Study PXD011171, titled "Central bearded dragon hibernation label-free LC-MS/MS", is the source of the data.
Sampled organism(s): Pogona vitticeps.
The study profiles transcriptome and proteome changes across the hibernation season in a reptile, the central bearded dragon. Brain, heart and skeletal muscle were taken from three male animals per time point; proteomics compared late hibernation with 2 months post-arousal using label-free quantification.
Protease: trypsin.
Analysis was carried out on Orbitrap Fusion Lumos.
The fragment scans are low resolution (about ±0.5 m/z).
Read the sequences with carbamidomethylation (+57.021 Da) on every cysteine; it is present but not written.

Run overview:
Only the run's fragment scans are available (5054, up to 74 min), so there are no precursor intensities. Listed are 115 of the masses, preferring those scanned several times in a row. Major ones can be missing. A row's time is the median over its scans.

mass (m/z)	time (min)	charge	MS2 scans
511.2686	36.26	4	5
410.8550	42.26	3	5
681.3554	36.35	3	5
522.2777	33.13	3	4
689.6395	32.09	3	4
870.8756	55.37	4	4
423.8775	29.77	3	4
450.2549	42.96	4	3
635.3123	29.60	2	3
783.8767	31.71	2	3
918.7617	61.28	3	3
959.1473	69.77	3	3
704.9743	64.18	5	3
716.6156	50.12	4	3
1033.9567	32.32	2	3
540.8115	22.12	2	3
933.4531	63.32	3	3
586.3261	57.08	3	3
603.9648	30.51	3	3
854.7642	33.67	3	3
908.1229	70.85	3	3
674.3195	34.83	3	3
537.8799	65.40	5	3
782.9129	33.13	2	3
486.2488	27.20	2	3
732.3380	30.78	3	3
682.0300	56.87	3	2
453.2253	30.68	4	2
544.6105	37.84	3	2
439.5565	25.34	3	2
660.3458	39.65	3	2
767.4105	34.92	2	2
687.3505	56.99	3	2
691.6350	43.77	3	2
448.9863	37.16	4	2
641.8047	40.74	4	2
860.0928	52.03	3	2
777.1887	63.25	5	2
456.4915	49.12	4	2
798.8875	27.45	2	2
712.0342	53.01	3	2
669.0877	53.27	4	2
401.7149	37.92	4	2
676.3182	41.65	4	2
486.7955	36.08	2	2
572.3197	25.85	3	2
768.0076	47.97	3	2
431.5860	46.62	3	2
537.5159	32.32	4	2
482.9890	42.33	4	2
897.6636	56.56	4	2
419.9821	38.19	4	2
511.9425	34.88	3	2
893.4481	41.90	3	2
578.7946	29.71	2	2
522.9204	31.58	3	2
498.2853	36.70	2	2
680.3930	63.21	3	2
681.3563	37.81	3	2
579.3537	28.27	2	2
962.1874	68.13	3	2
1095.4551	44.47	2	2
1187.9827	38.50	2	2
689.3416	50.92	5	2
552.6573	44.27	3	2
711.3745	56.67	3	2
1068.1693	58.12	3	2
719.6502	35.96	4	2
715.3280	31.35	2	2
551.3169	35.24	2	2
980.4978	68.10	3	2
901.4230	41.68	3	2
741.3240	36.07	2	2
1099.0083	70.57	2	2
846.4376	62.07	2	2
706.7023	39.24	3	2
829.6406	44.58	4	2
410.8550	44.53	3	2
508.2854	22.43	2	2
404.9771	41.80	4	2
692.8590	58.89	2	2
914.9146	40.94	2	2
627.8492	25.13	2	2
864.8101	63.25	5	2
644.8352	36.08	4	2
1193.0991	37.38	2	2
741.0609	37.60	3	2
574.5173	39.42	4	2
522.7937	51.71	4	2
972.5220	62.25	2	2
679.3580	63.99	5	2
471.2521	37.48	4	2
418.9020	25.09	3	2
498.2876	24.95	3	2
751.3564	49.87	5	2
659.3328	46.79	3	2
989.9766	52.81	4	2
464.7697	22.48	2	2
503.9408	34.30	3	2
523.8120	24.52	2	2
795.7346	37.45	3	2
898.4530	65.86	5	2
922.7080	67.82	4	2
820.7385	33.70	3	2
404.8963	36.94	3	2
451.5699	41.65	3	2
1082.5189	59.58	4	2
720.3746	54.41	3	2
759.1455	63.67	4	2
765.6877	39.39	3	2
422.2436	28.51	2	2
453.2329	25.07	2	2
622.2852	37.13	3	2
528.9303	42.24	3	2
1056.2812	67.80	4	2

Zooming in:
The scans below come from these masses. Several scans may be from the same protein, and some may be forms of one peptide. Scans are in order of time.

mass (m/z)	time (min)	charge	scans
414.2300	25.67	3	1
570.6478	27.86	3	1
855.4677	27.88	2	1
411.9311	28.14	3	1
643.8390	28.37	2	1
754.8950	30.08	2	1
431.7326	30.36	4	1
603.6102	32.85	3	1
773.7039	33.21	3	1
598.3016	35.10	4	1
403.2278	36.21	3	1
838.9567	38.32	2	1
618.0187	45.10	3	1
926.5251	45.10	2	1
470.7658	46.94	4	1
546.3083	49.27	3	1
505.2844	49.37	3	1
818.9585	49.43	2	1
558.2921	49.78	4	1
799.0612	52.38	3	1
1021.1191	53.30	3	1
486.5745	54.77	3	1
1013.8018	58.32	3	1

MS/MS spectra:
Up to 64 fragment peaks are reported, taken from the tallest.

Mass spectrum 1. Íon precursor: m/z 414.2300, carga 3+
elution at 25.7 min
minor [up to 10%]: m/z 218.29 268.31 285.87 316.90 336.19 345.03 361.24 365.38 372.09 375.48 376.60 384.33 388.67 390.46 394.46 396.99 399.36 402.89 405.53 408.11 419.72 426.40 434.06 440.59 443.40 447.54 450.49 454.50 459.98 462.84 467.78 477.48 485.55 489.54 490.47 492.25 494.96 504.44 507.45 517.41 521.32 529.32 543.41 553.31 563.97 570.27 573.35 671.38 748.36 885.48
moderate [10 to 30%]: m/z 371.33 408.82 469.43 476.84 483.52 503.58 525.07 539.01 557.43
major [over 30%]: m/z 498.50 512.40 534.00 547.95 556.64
Suggested sequence: EQRRPPSTAAK
How sure: probable
Protein: Microtubule-associated protein (LOC110082048, A0ABM5GRP7)
Marked peaks:
547.95 → b10(2+)
512.40 → b9(2+)
556.64 → y10(2+)
476.84 → b8(2+)
371.33 → y10(3+)
539.01 → b10-18(2+)
483.52 → y9-18(2+)
467.78 → b8-18(2+)
492.25 → y9(2+)
671.38 → y7
218.29 → y2
570.27 → b4

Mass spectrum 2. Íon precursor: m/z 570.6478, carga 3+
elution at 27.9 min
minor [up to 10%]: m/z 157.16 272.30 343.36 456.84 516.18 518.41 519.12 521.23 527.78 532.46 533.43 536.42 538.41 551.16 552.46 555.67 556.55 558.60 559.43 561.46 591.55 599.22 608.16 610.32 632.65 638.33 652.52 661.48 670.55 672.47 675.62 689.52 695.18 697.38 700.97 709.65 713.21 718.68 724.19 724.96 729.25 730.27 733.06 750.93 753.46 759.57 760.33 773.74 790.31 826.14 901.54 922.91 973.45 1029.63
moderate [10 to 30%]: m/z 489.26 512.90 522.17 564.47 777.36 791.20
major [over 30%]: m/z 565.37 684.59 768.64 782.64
Suggested sequence: RPPSTAAKSERGEPVK
How sure: confident
Protein: Microtubule-associated protein (LOC110082048, A0ABM5GRP7)
Marked peaks:
782.64 → b15(2+)
684.59 → b13(2+)
768.64 → y15-18(2+)
489.26 → b14(3+)
777.36 → y15(2+)
522.17 → b5-17 or b15(3+)
343.36 → y3 or y6(2+)
733.06 → b14(2+)
551.16 → y10(2+)
901.54 → y8
610.32 → b6
1029.63 → y9

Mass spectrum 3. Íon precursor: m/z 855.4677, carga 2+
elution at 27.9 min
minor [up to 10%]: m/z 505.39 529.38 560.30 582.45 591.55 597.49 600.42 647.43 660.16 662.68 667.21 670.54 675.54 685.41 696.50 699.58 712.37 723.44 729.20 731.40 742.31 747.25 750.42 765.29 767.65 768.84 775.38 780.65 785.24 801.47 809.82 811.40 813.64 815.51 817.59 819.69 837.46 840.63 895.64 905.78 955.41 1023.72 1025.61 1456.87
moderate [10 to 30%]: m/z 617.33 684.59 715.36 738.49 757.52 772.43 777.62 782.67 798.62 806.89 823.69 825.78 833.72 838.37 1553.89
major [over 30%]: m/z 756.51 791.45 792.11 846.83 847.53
Same neutral mass as scan 2, in a different charge state and at about the same time. Recurring here: that scan's b13(2+), b15(2+) and y15(2+).
Suggested sequence: RPPSTAAKSERGEPVK
How sure: probable
Protein: Microtubule-associated protein (LOC110082048, A0ABM5GRP7)
Marked peaks:
846.83 → prec-18(2+)
791.45 → b8-18
684.59 → b13(2+)
782.67 → b15(2+)
777.62 → y15(2+)
1553.89 → y15
1456.87 → y14
1025.61 → b10
529.38 → y5

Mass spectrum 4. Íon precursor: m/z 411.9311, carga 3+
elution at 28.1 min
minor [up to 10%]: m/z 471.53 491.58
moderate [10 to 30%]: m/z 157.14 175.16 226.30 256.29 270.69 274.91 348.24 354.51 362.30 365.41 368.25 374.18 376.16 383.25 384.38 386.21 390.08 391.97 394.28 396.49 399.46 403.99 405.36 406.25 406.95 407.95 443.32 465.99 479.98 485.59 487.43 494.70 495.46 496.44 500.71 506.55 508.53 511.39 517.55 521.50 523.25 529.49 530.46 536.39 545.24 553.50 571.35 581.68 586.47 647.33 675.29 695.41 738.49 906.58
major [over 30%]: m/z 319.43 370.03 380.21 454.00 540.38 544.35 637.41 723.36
Suggested sequence: KAKPAPPRVAAK
How sure: confident
Protein: Heterochromatin protein 1-binding protein 3 (HP1BP3, A0ABM5EK29)
Marked peaks:
370.03 → y7(2+)
454.00 → y9(2+)
544.35 → y5
405.36 → y8(2+)
738.49 → y7
906.58 → y9
553.50 → y11(2+)
545.24 → y5+i

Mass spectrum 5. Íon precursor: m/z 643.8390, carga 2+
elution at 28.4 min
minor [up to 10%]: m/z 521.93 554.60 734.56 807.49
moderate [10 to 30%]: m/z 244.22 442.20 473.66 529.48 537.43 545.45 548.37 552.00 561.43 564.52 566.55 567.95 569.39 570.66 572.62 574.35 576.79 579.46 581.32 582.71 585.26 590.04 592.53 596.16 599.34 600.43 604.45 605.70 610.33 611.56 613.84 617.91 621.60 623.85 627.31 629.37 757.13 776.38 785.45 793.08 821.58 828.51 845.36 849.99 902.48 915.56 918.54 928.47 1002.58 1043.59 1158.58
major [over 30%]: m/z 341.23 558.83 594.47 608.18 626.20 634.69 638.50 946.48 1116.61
Suggested sequence: AVNSSTRETPPK
How sure: confident
Protein: Heterochromatin protein 1-binding protein 3 (HP1BP3, A0ABM5EK29)
Marked peaks:
946.48 → b9
634.69 → prec-18(2+)
341.23 → y3
608.18 → y11(2+)
1116.61 → y10
558.83 → y10(2+)
845.36 → b8
1043.59 → b10
244.22 → y2
1002.58 → y9
918.54 → a9
928.47 → b9-18
442.20 → b5-17
828.51 → y7
915.56 → y8

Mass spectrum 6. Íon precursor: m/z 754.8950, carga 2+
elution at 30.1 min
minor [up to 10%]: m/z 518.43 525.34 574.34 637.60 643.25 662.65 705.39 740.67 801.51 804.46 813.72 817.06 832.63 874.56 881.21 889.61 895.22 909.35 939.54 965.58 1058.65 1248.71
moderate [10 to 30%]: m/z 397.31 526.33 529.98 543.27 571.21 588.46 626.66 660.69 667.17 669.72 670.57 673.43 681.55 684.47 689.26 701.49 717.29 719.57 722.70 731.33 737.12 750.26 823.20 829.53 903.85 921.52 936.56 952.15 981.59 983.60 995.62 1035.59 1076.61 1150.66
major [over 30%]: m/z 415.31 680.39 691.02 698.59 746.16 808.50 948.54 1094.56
Suggested sequence: IGSTDNLKHQPGGGK
How sure: confident
Protein: Microtubule-associated protein (LOC110082048, A0ABM5GRP7)
Marked peaks:
746.16 → prec-18(2+)
415.31 → y5
1094.56 → b10
698.59 → y14(2+)
948.54 → b9-18
680.39 → y7
808.50 → y8
921.52 → y9
1035.59 → y10
526.33 → y6-17
543.27 → y6
1150.66 → y11
1076.61 → b10-18
681.55 → y7+i
829.53 → b8
701.49 → b7
571.21 → b6-17
525.34 → y6-18
801.51 → a8
518.43 → y10(2+)
1248.71 → b12

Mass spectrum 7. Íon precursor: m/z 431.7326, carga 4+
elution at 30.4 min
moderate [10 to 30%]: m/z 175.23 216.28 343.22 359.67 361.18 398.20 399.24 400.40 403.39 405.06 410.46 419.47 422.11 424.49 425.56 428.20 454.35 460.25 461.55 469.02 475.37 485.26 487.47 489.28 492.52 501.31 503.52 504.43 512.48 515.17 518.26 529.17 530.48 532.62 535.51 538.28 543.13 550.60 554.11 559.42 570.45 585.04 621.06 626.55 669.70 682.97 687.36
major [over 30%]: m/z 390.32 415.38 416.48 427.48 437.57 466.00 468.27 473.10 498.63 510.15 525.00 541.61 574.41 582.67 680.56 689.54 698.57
Against scan 6, the neutral mass is about 215.13 Da heavier. The peaks in common include scan 6's y5, y7 and y14(2+).
Suggested sequence: SKIGSTDNLKHQPGGGK
How sure: confident
Protein: Microtubule-associated protein (LOC110082048, A0ABM5GRP7)
Marked peaks:
698.57 → y14(2+)
415.38 → y5
437.57 → b12(3+)
427.48 → prec-18(4+)
689.54 → b7
680.56 → y7
574.41 → b6
216.28 → b2
626.55 → y12(2+)
461.55 → y9(2+)
405.06 → y8(2+)

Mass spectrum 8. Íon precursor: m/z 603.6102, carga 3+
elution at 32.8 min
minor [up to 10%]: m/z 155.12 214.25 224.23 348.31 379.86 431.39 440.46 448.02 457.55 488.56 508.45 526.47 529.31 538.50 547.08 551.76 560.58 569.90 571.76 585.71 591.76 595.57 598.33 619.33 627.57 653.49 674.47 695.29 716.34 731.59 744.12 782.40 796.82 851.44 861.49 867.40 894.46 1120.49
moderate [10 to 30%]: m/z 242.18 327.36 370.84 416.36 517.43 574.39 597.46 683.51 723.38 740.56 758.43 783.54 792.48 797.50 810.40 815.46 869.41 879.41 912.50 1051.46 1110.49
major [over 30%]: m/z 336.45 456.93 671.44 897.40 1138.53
Suggested sequence: SGDRSGYSSPGSPGTPGSR
How sure: confident
Protein: Microtubule-associated protein (LOC110082048, A0ABM5GRP7)
Marked peaks:
671.44 → y7
897.40 → b9
1138.53 → b12
336.45 → y7(2+)
456.93 → y10(2+)
912.50 → y10
815.46 → y9
879.41 → b9-18
416.36 → y4
574.39 → y6
810.40 → b8
1051.46 → b11
723.38 → b7
758.43 → y8
242.18 → b3-18
792.48 → b8-18
448.02 → y10-18(2+)
1120.49 → b12-18
894.46 → y10-18
526.47 → b11(2+)
379.86 → y8(2+)
569.90 → b12(2+)
782.40 → a8
861.49 → y18(2+)
653.49 → y7-18

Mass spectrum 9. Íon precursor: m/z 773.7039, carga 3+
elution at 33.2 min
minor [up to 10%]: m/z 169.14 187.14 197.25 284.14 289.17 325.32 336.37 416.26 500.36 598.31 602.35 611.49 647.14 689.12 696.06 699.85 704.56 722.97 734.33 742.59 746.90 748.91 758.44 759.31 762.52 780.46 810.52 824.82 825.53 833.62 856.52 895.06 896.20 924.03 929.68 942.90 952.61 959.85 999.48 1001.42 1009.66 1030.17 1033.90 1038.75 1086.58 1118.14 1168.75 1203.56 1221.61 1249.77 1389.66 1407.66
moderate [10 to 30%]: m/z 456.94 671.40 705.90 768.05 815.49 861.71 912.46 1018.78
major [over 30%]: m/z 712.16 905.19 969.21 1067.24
Compared with scan 8, this peptide measures about 510.28 Da heavier. Shared peaks include that scan's y4, y7, y7(2+), y8, y9, y10, y10(2+) and y18(2+). Moved by the same mass: that scan's b9 to 1407.66 (b14 here).
Suggested sequence: GEPVKSGDRSGYSSPGSPGTPGSR
How sure: confident
Protein: Microtubule-associated protein (LOC110082048, A0ABM5GRP7)
Marked peaks:
712.16 → y22(3+)
969.21 → y20(2+)
905.19 → y19(2+)
1067.24 → y22(2+)
671.40 → y7
1018.78 → y21(2+)
912.46 → y10
861.71 → y18(2+)
768.05 → prec-18(3+)
456.94 → y10(2+)
815.49 → y9
705.90 → y22-18(3+)
758.44 → y8
896.20 → y19-18(2+)
1407.66 → b14
704.56 → b14(2+)
169.14 → b2-18
1086.58 → y12
416.26 → y4
1249.77 → y13
284.14 → b3
336.37 → y7(2+)
952.61 → b20(2+)
1389.66 → b14-18
999.48 → y11
598.31 → b6
187.14 → b2
759.31 → y8+i

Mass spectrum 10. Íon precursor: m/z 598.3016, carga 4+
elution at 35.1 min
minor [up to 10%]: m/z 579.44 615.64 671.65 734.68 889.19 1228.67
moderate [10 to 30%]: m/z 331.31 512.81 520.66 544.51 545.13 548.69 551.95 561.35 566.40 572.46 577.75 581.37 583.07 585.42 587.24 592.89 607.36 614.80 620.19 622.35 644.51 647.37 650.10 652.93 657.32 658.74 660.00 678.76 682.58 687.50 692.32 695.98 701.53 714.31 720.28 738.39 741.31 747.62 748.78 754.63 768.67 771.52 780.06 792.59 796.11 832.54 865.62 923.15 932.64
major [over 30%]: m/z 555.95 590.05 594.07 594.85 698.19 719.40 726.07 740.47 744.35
Suggested sequence: CGSLDNIHHKPGGGQIEVKSEK
How sure: confident
Protein: Microtubule-associated protein (LOC110082048, A0ABM5GRP7)
Marked peaks:
594.07 → prec-18(4+)
590.05 → y5
744.35 → y21(3+)
719.40 → y6
658.74 → b12(2+) or y18(3+)
614.80 → y12(2+)
687.50 → b13(2+)
780.06 → b15(2+)
747.62 → y14(2+)
720.28 → y6+i
832.54 → y7
647.37 → b6
544.51 → y15(3+)
566.40 → y11(2+)
1228.67 → y12

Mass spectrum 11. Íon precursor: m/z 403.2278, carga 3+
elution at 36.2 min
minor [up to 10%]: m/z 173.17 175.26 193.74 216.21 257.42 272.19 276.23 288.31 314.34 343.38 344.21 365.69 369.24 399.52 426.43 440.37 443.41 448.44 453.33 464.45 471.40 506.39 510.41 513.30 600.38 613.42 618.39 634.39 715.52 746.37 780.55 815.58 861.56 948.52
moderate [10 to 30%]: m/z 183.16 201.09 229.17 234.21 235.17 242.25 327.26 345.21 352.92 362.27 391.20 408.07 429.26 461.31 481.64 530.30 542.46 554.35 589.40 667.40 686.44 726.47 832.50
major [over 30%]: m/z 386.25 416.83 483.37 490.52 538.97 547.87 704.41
Suggested sequence: LDFKDKVQSK
How sure: confident
Protein: Microtubule-associated protein (LOC110082048, A0ABM5GRP7)
Marked peaks:
490.52 → y8(2+)
547.87 → y9(2+)
704.41 → y6
416.83 → y7(2+)
538.97 → y9-18(2+)
832.50 → y7
327.26 → y8(3+)
589.40 → y5
461.31 → y4
234.21 → y2
686.44 → y6-18
229.17 → b2
362.27 → y3
345.21 → y3-17
352.92 → y6(2+)
201.09 → a2
216.21 → y2-18

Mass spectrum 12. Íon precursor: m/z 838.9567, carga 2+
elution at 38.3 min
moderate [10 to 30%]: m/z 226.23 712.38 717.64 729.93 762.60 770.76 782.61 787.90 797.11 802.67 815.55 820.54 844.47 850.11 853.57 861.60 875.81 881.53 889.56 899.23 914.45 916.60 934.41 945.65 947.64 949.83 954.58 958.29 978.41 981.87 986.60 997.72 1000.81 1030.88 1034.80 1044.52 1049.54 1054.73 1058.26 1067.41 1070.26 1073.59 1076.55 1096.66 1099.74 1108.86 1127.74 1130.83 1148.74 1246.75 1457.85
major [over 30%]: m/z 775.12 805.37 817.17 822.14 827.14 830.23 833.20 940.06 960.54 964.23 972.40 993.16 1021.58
Suggested sequence: SRTPSLPTPPNREPK
How sure: possible
Protein: Microtubule-associated protein (LOC110082048, A0ABM5GRP7), if the peptide is right
Marked peaks:
830.23 → prec-18(2+)
1148.74 → y10 or b11
717.64 → y13(2+) or b13(2+)
226.23 → b2-18 or y2-18

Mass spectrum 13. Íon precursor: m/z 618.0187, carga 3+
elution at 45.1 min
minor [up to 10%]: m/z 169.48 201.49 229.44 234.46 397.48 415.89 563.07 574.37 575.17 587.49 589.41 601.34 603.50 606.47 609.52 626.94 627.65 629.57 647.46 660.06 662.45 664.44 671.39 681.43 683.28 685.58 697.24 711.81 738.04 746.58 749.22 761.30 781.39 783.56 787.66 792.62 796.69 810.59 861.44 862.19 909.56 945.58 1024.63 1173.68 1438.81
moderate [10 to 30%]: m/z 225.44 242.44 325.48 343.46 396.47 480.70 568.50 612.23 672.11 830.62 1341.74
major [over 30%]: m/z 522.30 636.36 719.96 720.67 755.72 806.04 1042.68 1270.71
Suggested sequence: LQTAPAPMPDLKNIKSK
How sure: confident
Protein: Microtubule-associated protein (LOC110082048, A0ABM5GRP7)
Marked peaks:
719.96 → y13(2+)
1042.68 → y9
1270.71 → y11
522.30 → y9(2+)
806.04 → y15(2+)
755.72 → y14(2+)
242.44 → b2
612.23 → prec-18(3+)
830.62 → y7
343.46 → b3
480.70 → y13(3+)
568.50 → b11(2+)
1341.74 → y12
671.39 → y12(2+)
587.49 → y10(2+)
1438.81 → y13
1173.68 → y10
415.89 → y7(2+)
626.94 → y11-18(2+)
589.41 → y5
945.58 → y8
1024.63 → y9-18

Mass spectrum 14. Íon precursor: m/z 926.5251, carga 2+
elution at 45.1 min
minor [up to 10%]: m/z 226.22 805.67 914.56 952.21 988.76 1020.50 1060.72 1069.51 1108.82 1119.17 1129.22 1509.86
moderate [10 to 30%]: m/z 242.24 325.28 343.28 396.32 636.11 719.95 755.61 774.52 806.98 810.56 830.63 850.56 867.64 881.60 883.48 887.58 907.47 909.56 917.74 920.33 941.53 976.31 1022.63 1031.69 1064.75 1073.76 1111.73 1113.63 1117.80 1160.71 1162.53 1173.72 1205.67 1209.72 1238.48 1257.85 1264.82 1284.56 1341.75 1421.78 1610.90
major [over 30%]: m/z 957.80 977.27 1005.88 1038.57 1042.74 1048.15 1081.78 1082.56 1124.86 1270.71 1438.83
Same neutral mass as scan 13, in a different charge state and at about the same time. The peaks in common include that scan's y7, y9, y10, y11, y12, y13, y13(2+) and y14(2+).
Suggested sequence: LQTAPAPMPDLKNIKSK
How sure: confident
Protein: Microtubule-associated protein (LOC110082048, A0ABM5GRP7)
Marked peaks:
1438.83 → y13
1270.71 → y11
1042.74 → y9
719.95 → y13(2+)
242.24 → b2
1610.90 → y15
917.74 → prec-18(2+)
636.11 → y11(2+)
1341.75 → y12
830.63 → y7
325.28 → b3-18
1022.63 → b10
343.28 → b3
396.32 → b4-18
1173.72 → y10
755.61 → y14(2+)
907.47 → b9
1421.78 → y13-17
1509.86 → y14

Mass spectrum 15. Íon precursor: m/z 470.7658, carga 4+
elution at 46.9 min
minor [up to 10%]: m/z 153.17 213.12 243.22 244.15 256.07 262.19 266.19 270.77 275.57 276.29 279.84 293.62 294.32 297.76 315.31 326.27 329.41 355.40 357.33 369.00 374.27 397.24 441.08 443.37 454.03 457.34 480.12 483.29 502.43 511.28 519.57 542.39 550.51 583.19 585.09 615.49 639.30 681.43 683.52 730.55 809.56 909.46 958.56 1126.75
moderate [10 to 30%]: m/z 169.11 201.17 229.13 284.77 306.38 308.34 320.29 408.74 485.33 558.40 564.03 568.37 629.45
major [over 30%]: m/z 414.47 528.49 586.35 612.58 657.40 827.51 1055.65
Suggested sequence: SRLQTAPAPMPDLKNIK
How sure: confident
Protein: Microtubule-associated protein (LOC110082048, A0ABM5GRP7)
Marked peaks:
827.51 → y7
528.49 → y9(2+)
586.35 → b5
1055.65 → y9
414.47 → y7(2+)
612.58 → y11(2+)
657.40 → b6
568.37 → b5-18
564.03 → y10(2+)
485.33 → b4
408.74 → y11(3+)
320.29 → y8(3+) or b6-18(2+)
629.45 → a6
558.40 → a5
308.34 → y5(2+)
615.49 → y5
958.56 → y8
374.27 → y3
293.62 → b5(2+)
502.43 → y4
457.34 → a4
1126.75 → y10
730.55 → y6
809.56 → y7-18
244.15 → b2

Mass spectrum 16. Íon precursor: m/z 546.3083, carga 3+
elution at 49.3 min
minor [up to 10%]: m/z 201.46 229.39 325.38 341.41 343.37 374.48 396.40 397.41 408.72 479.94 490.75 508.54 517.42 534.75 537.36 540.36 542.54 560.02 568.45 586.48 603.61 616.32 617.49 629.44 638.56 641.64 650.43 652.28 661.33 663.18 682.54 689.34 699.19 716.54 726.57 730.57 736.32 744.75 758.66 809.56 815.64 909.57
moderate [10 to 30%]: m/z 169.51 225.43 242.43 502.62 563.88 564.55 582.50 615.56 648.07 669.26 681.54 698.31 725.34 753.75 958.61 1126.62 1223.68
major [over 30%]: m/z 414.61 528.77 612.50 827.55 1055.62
Relative to scan 13, this peptide measures about 215.13 Da lighter. The peaks in common include scan 13's b3 and b11(2+). Moved by the same mass, divided by the ion's charge: that scan's y5 to 374.48 (y3 here), y7 to 615.56 (y5 here), y8 to 730.57 (y6 here), y9 to 827.55 (y7 here), y9(2+) to 414.61 (y7(2+) here).
Suggested sequence: LQTAPAPMPDLKNIK
How sure: confident
Protein: Microtubule-associated protein (LOC110082048, A0ABM5GRP7)
Marked peaks:
827.55 → y7
528.77 → y9(2+)
612.50 → y11(2+)
1055.62 → y9
414.61 → y7(2+)
698.31 → y13(2+)
242.43 → b2 or y2-18
648.07 → y12(2+)
582.50 → b6
1223.68 → y11
615.56 → y5
502.62 → y4
1126.62 → y10
958.61 → y8
753.75 → y14-18(2+)
563.88 → y10(2+)
730.57 → y6
343.37 → b3
396.40 → b4-18
325.38 → b3-18
809.56 → y7-18
568.45 → b11(2+)
479.94 → y8(2+)
374.48 → y3

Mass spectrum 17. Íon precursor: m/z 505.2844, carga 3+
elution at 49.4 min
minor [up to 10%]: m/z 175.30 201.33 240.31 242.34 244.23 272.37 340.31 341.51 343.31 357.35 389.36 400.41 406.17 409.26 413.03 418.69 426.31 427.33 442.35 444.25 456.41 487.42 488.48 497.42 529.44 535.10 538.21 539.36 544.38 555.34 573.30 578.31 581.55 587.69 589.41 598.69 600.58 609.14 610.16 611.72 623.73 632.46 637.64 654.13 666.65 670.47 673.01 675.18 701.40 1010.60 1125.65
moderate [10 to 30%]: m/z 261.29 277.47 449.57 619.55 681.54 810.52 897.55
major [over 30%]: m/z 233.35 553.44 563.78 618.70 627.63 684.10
Suggested sequence: FLQDLSEKPLAPR
How sure: confident
Protein: AMP deaminase (AMPD2, A0A6J0ULL4)
Marked peaks:
627.63 → y11(2+)
553.44 → y5
684.10 → y12(2+)
563.78 → y10(2+)
233.35 → a2
897.55 → y8
681.54 → y6
449.57 → y8(2+)
261.29 → b2
810.52 → y7
277.47 → y5(2+)
413.03 → y11-18(3+) or y11-17(3+)
1010.60 → y9
456.41 → y4
1125.65 → y10
343.31 → y3
272.37 → y2
341.51 → y6(2+)
389.36 → b3
670.47 → b12(2+)
175.30 → y1
589.41 → a5

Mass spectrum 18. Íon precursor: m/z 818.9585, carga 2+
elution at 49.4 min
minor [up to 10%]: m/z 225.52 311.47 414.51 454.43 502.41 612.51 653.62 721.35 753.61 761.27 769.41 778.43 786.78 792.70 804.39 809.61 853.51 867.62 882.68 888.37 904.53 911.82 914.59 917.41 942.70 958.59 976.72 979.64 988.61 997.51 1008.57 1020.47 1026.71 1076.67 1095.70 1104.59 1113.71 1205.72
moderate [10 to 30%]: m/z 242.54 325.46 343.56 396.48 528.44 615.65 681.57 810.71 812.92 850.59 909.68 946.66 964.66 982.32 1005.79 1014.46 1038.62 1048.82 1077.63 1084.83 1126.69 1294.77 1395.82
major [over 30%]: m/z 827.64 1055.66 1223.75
Same neutral mass as scan 16, at another charge and at about the same time. The peaks in common include that scan's y5, y7, y8, y9, y9(2+), y10, y11 and y11(2+).
Suggested sequence: LQTAPAPMPDLKNIK
How sure: confident
Protein: Microtubule-associated protein (LOC110082048, A0ABM5GRP7)
Marked peaks:
1223.75 → y11
1055.66 → y9
827.64 → y7
1395.82 → y13
1126.69 → y10
615.65 → y5
1294.77 → y12
1038.62 → y9-17
528.44 → y9(2+)
1205.72 → y11-18
958.59 → y8
612.51 → y11(2+)
502.41 → y4
753.61 → y14-18(2+)
809.61 → y7-18

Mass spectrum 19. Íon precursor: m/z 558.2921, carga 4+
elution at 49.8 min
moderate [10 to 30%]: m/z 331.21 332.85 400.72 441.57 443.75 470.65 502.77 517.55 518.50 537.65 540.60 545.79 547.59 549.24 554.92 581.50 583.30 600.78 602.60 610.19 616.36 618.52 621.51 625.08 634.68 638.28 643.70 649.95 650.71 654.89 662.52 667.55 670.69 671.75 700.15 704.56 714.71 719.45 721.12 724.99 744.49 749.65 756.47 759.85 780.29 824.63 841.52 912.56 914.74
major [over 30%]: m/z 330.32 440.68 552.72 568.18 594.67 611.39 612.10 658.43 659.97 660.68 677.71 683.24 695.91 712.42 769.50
Suggested sequence: NQKVIEEAPSTFLDPETRR
How sure: confident
Protein: Propionyl-CoA carboxylase alpha chain, mitochondrial (PCCA, A0ABM5FZB9)
Marked peaks:
659.97 → y11(2+)
658.43 → y5
568.18 → y9(2+)
611.39 → y10(2+)
712.42 → b6
841.52 → b7
759.85 → y13(2+)
912.56 → b8
824.63 → y14(2+)
583.30 → b5

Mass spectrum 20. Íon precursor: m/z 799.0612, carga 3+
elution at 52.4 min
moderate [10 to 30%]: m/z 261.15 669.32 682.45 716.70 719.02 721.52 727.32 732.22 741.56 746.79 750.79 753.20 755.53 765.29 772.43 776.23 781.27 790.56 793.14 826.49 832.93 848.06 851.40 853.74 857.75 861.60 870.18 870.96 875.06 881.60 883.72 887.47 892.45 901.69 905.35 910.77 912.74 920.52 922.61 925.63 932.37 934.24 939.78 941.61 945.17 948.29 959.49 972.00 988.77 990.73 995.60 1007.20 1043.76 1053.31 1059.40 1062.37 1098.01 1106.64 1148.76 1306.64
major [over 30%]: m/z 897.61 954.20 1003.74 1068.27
Suggested sequence: VKAVYCKAGETVGEGDELVELE
How sure: confident
Protein: Propionyl-CoA carboxylase alpha chain, mitochondrial (PCCA, A0ABM5FZB9)
Marked peaks:
897.61 → b17(2+)
954.20 → b18(2+)
1003.74 → b19(2+)
1068.27 → b20(2+)
832.93 → b16(2+)
945.17 → b18-18(2+)
261.15 → y2
793.14 → prec-18(3+)
959.49 → b9-18
746.79 → b14(2+)
1306.64 → b12
1148.76 → y21(2+)
721.52 → b6
682.45 → b13(2+)
1106.64 → b10
920.52 → b8

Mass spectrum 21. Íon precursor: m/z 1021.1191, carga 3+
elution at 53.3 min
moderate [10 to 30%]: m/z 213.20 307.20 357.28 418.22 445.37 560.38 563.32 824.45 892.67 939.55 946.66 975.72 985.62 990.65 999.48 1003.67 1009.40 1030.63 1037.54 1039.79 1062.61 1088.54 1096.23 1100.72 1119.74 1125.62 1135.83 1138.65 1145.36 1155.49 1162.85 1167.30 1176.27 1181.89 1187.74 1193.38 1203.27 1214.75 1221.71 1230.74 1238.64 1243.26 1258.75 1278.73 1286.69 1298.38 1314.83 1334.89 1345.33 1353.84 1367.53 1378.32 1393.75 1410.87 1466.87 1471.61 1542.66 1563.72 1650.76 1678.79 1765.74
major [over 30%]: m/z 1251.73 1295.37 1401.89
Suggested sequence: KMNVSPDVNYEELARCTDDFNGAQCK
How sure: confident
Protein: 26S proteasome regulatory subunit 6A (PSMC3, A0A6J0U341)
Marked peaks:
1251.73 → y21(2+)
1295.37 → y22(2+)
1401.89 → y24(2+)
1145.36 → y19(2+)
307.20 → y2
1119.74 → b19(2+)
939.55 → y8
1096.23 → y18(2+)
824.45 → y7
563.32 → y5
1203.27 → y20(2+)
418.22 → y3-17
1378.32 → b24(2+)
985.62 → b9
1193.38 → b20(2+)
1155.49 → y10
1278.73 → b22(2+)
1037.54 → y9-17
560.38 → b5
1542.66 → y13
357.28 → b3-17
1471.61 → y12

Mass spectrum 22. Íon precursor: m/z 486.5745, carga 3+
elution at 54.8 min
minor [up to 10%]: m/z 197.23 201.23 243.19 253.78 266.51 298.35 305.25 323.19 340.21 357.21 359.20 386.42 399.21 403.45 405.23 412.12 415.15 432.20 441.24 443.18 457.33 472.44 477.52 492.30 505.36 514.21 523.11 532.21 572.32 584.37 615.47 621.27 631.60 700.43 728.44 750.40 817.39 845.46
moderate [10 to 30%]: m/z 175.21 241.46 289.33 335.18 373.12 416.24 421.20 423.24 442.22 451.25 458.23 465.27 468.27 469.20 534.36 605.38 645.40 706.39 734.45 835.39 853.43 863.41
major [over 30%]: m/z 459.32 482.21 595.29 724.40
Suggested sequence: YKEIAEELFCR
How sure: confident
Protein: AMP deaminase (AMPD2, A0A6J0ULL4)
Marked peaks:
482.21 → y3
595.29 → y4
724.40 → y5
863.41 → b7
335.18 → y2
734.45 → b6
605.38 → b5
706.39 → y5-18 or a6
421.20 → b3
175.21 → y1
853.43 → y6
423.24 → b7-18(2+)
534.36 → b4
465.27 → y3-17
298.35 → y4(2+)
845.46 → b7-18

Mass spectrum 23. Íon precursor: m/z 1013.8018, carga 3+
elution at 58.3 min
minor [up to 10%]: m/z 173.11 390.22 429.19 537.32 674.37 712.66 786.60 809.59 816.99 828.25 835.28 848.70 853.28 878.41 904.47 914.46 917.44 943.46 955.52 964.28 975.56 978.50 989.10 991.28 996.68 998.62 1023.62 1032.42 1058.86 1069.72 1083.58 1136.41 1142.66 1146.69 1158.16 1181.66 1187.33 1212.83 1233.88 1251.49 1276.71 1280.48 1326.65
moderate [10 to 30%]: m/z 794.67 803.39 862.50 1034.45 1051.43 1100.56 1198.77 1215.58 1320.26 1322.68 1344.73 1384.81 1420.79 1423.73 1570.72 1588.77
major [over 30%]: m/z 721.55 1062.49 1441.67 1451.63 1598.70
Suggested sequence: SLAESEMRSAPYEFPEDSPIEQLEER
How sure: confident
Protein: AMP deaminase (AMPD2, A0A6J0ULL4)
Marked peaks:
1441.67 → y12
1598.70 → b14
1451.63 → b13
1062.49 → b10 or b19(2+)
721.55 → y12(2+)
1215.58 → y10
1100.56 → y9
1570.72 → y13-18 or a14
1344.73 → y11
1320.26 → y22(2+)
1588.77 → y13
803.39 → y6
1034.45 → a10
794.67 → y13(2+)
1322.68 → b12
1384.81 → y23(2+)
674.37 → y5
917.44 → y23-18(3+)
1326.65 → y11-18
904.47 → b8
173.11 → a2
1276.71 → y21(2+)
1083.58 → y9-17
1146.69 → y19(2+)

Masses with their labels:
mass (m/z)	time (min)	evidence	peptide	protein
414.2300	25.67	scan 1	EQRRPPSTAAK	Microtubule-associated protein (A0ABM5GRP7)
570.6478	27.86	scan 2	RPPSTAAKSERGEPVK	Microtubule-associated protein (A0ABM5GRP7)
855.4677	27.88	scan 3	RPPSTAAKSERGEPVK	Microtubule-associated protein (A0ABM5GRP7)
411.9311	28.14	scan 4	KAKPAPPRVAAK	HP1BP3
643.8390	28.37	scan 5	AVNSSTRETPPK	HP1BP3
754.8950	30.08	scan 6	IGSTDNLKHQPGGGK	Microtubule-associated protein (A0ABM5GRP7)
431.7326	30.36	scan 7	SKIGSTDNLKHQPGGGK	Microtubule-associated protein (A0ABM5GRP7)
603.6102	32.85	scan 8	SGDRSGYSSPGSPGTPGSR	Microtubule-associated protein (A0ABM5GRP7)
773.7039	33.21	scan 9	GEPVKSGDRSGYSSPGSPGTPGSR	Microtubule-associated protein (A0ABM5GRP7)
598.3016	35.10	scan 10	CGSLDNIHHKPGGGQIEVKSEK	Microtubule-associated protein (A0ABM5GRP7)
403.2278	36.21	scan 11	LDFKDKVQSK	Microtubule-associated protein (A0ABM5GRP7)
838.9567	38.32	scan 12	SRTPSLPTPPNREPK (uncertain)	Microtubule-associated protein (A0ABM5GRP7), if the peptide is right
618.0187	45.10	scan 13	LQTAPAPMPDLKNIKSK	Microtubule-associated protein (A0ABM5GRP7)
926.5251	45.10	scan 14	LQTAPAPMPDLKNIKSK	Microtubule-associated protein (A0ABM5GRP7)
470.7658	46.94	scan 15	SRLQTAPAPMPDLKNIK	Microtubule-associated protein (A0ABM5GRP7)
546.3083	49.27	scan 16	LQTAPAPMPDLKNIK	Microtubule-associated protein (A0ABM5GRP7)
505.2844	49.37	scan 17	FLQDLSEKPLAPR	AMPD2
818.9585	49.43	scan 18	LQTAPAPMPDLKNIK	Microtubule-associated protein (A0ABM5GRP7)
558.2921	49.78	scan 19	NQKVIEEAPSTFLDPETRR	PCCA
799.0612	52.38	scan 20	VKAVYCKAGETVGEGDELVELE	PCCA
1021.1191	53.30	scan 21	KMNVSPDVNYEELARCTDDFNGAQCK	PSMC3
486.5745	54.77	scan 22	YKEIAEELFCR	AMPD2
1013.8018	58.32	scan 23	SLAESEMRSAPYEFPEDSPIEQLEER	AMPD2

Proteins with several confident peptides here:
- Scans 1, 2, 3, 6, 7, 8, 9, 10, 11, 13, 14, 15, 16 and 18: 11 peptides of Microtubule-associated protein (LOC110082048, A0ABM5GRP7). These scans cover residues 364-401, 433-466 and 514-545 of its 633 residues. Scan 12 may belong here too.
- Scans 4 and 5: 2 peptides of Heterochromatin protein 1-binding protein 3 (HP1BP3, A0ABM5EK29). These scans cover residues 41-52 and 511-522 of its 564 residues.
- Scans 17, 22 and 23: 3 peptides of AMP deaminase (AMPD2, A0A6J0ULL4). These scans cover residues 65-101 and 212-224 of its 824 residues.
- Scans 19 and 20: 2 peptides of Propionyl-CoA carboxylase alpha chain, mitochondrial (PCCA, A0ABM5FZB9). These scans cover residues 297-315 and 708-729 of its 729 residues.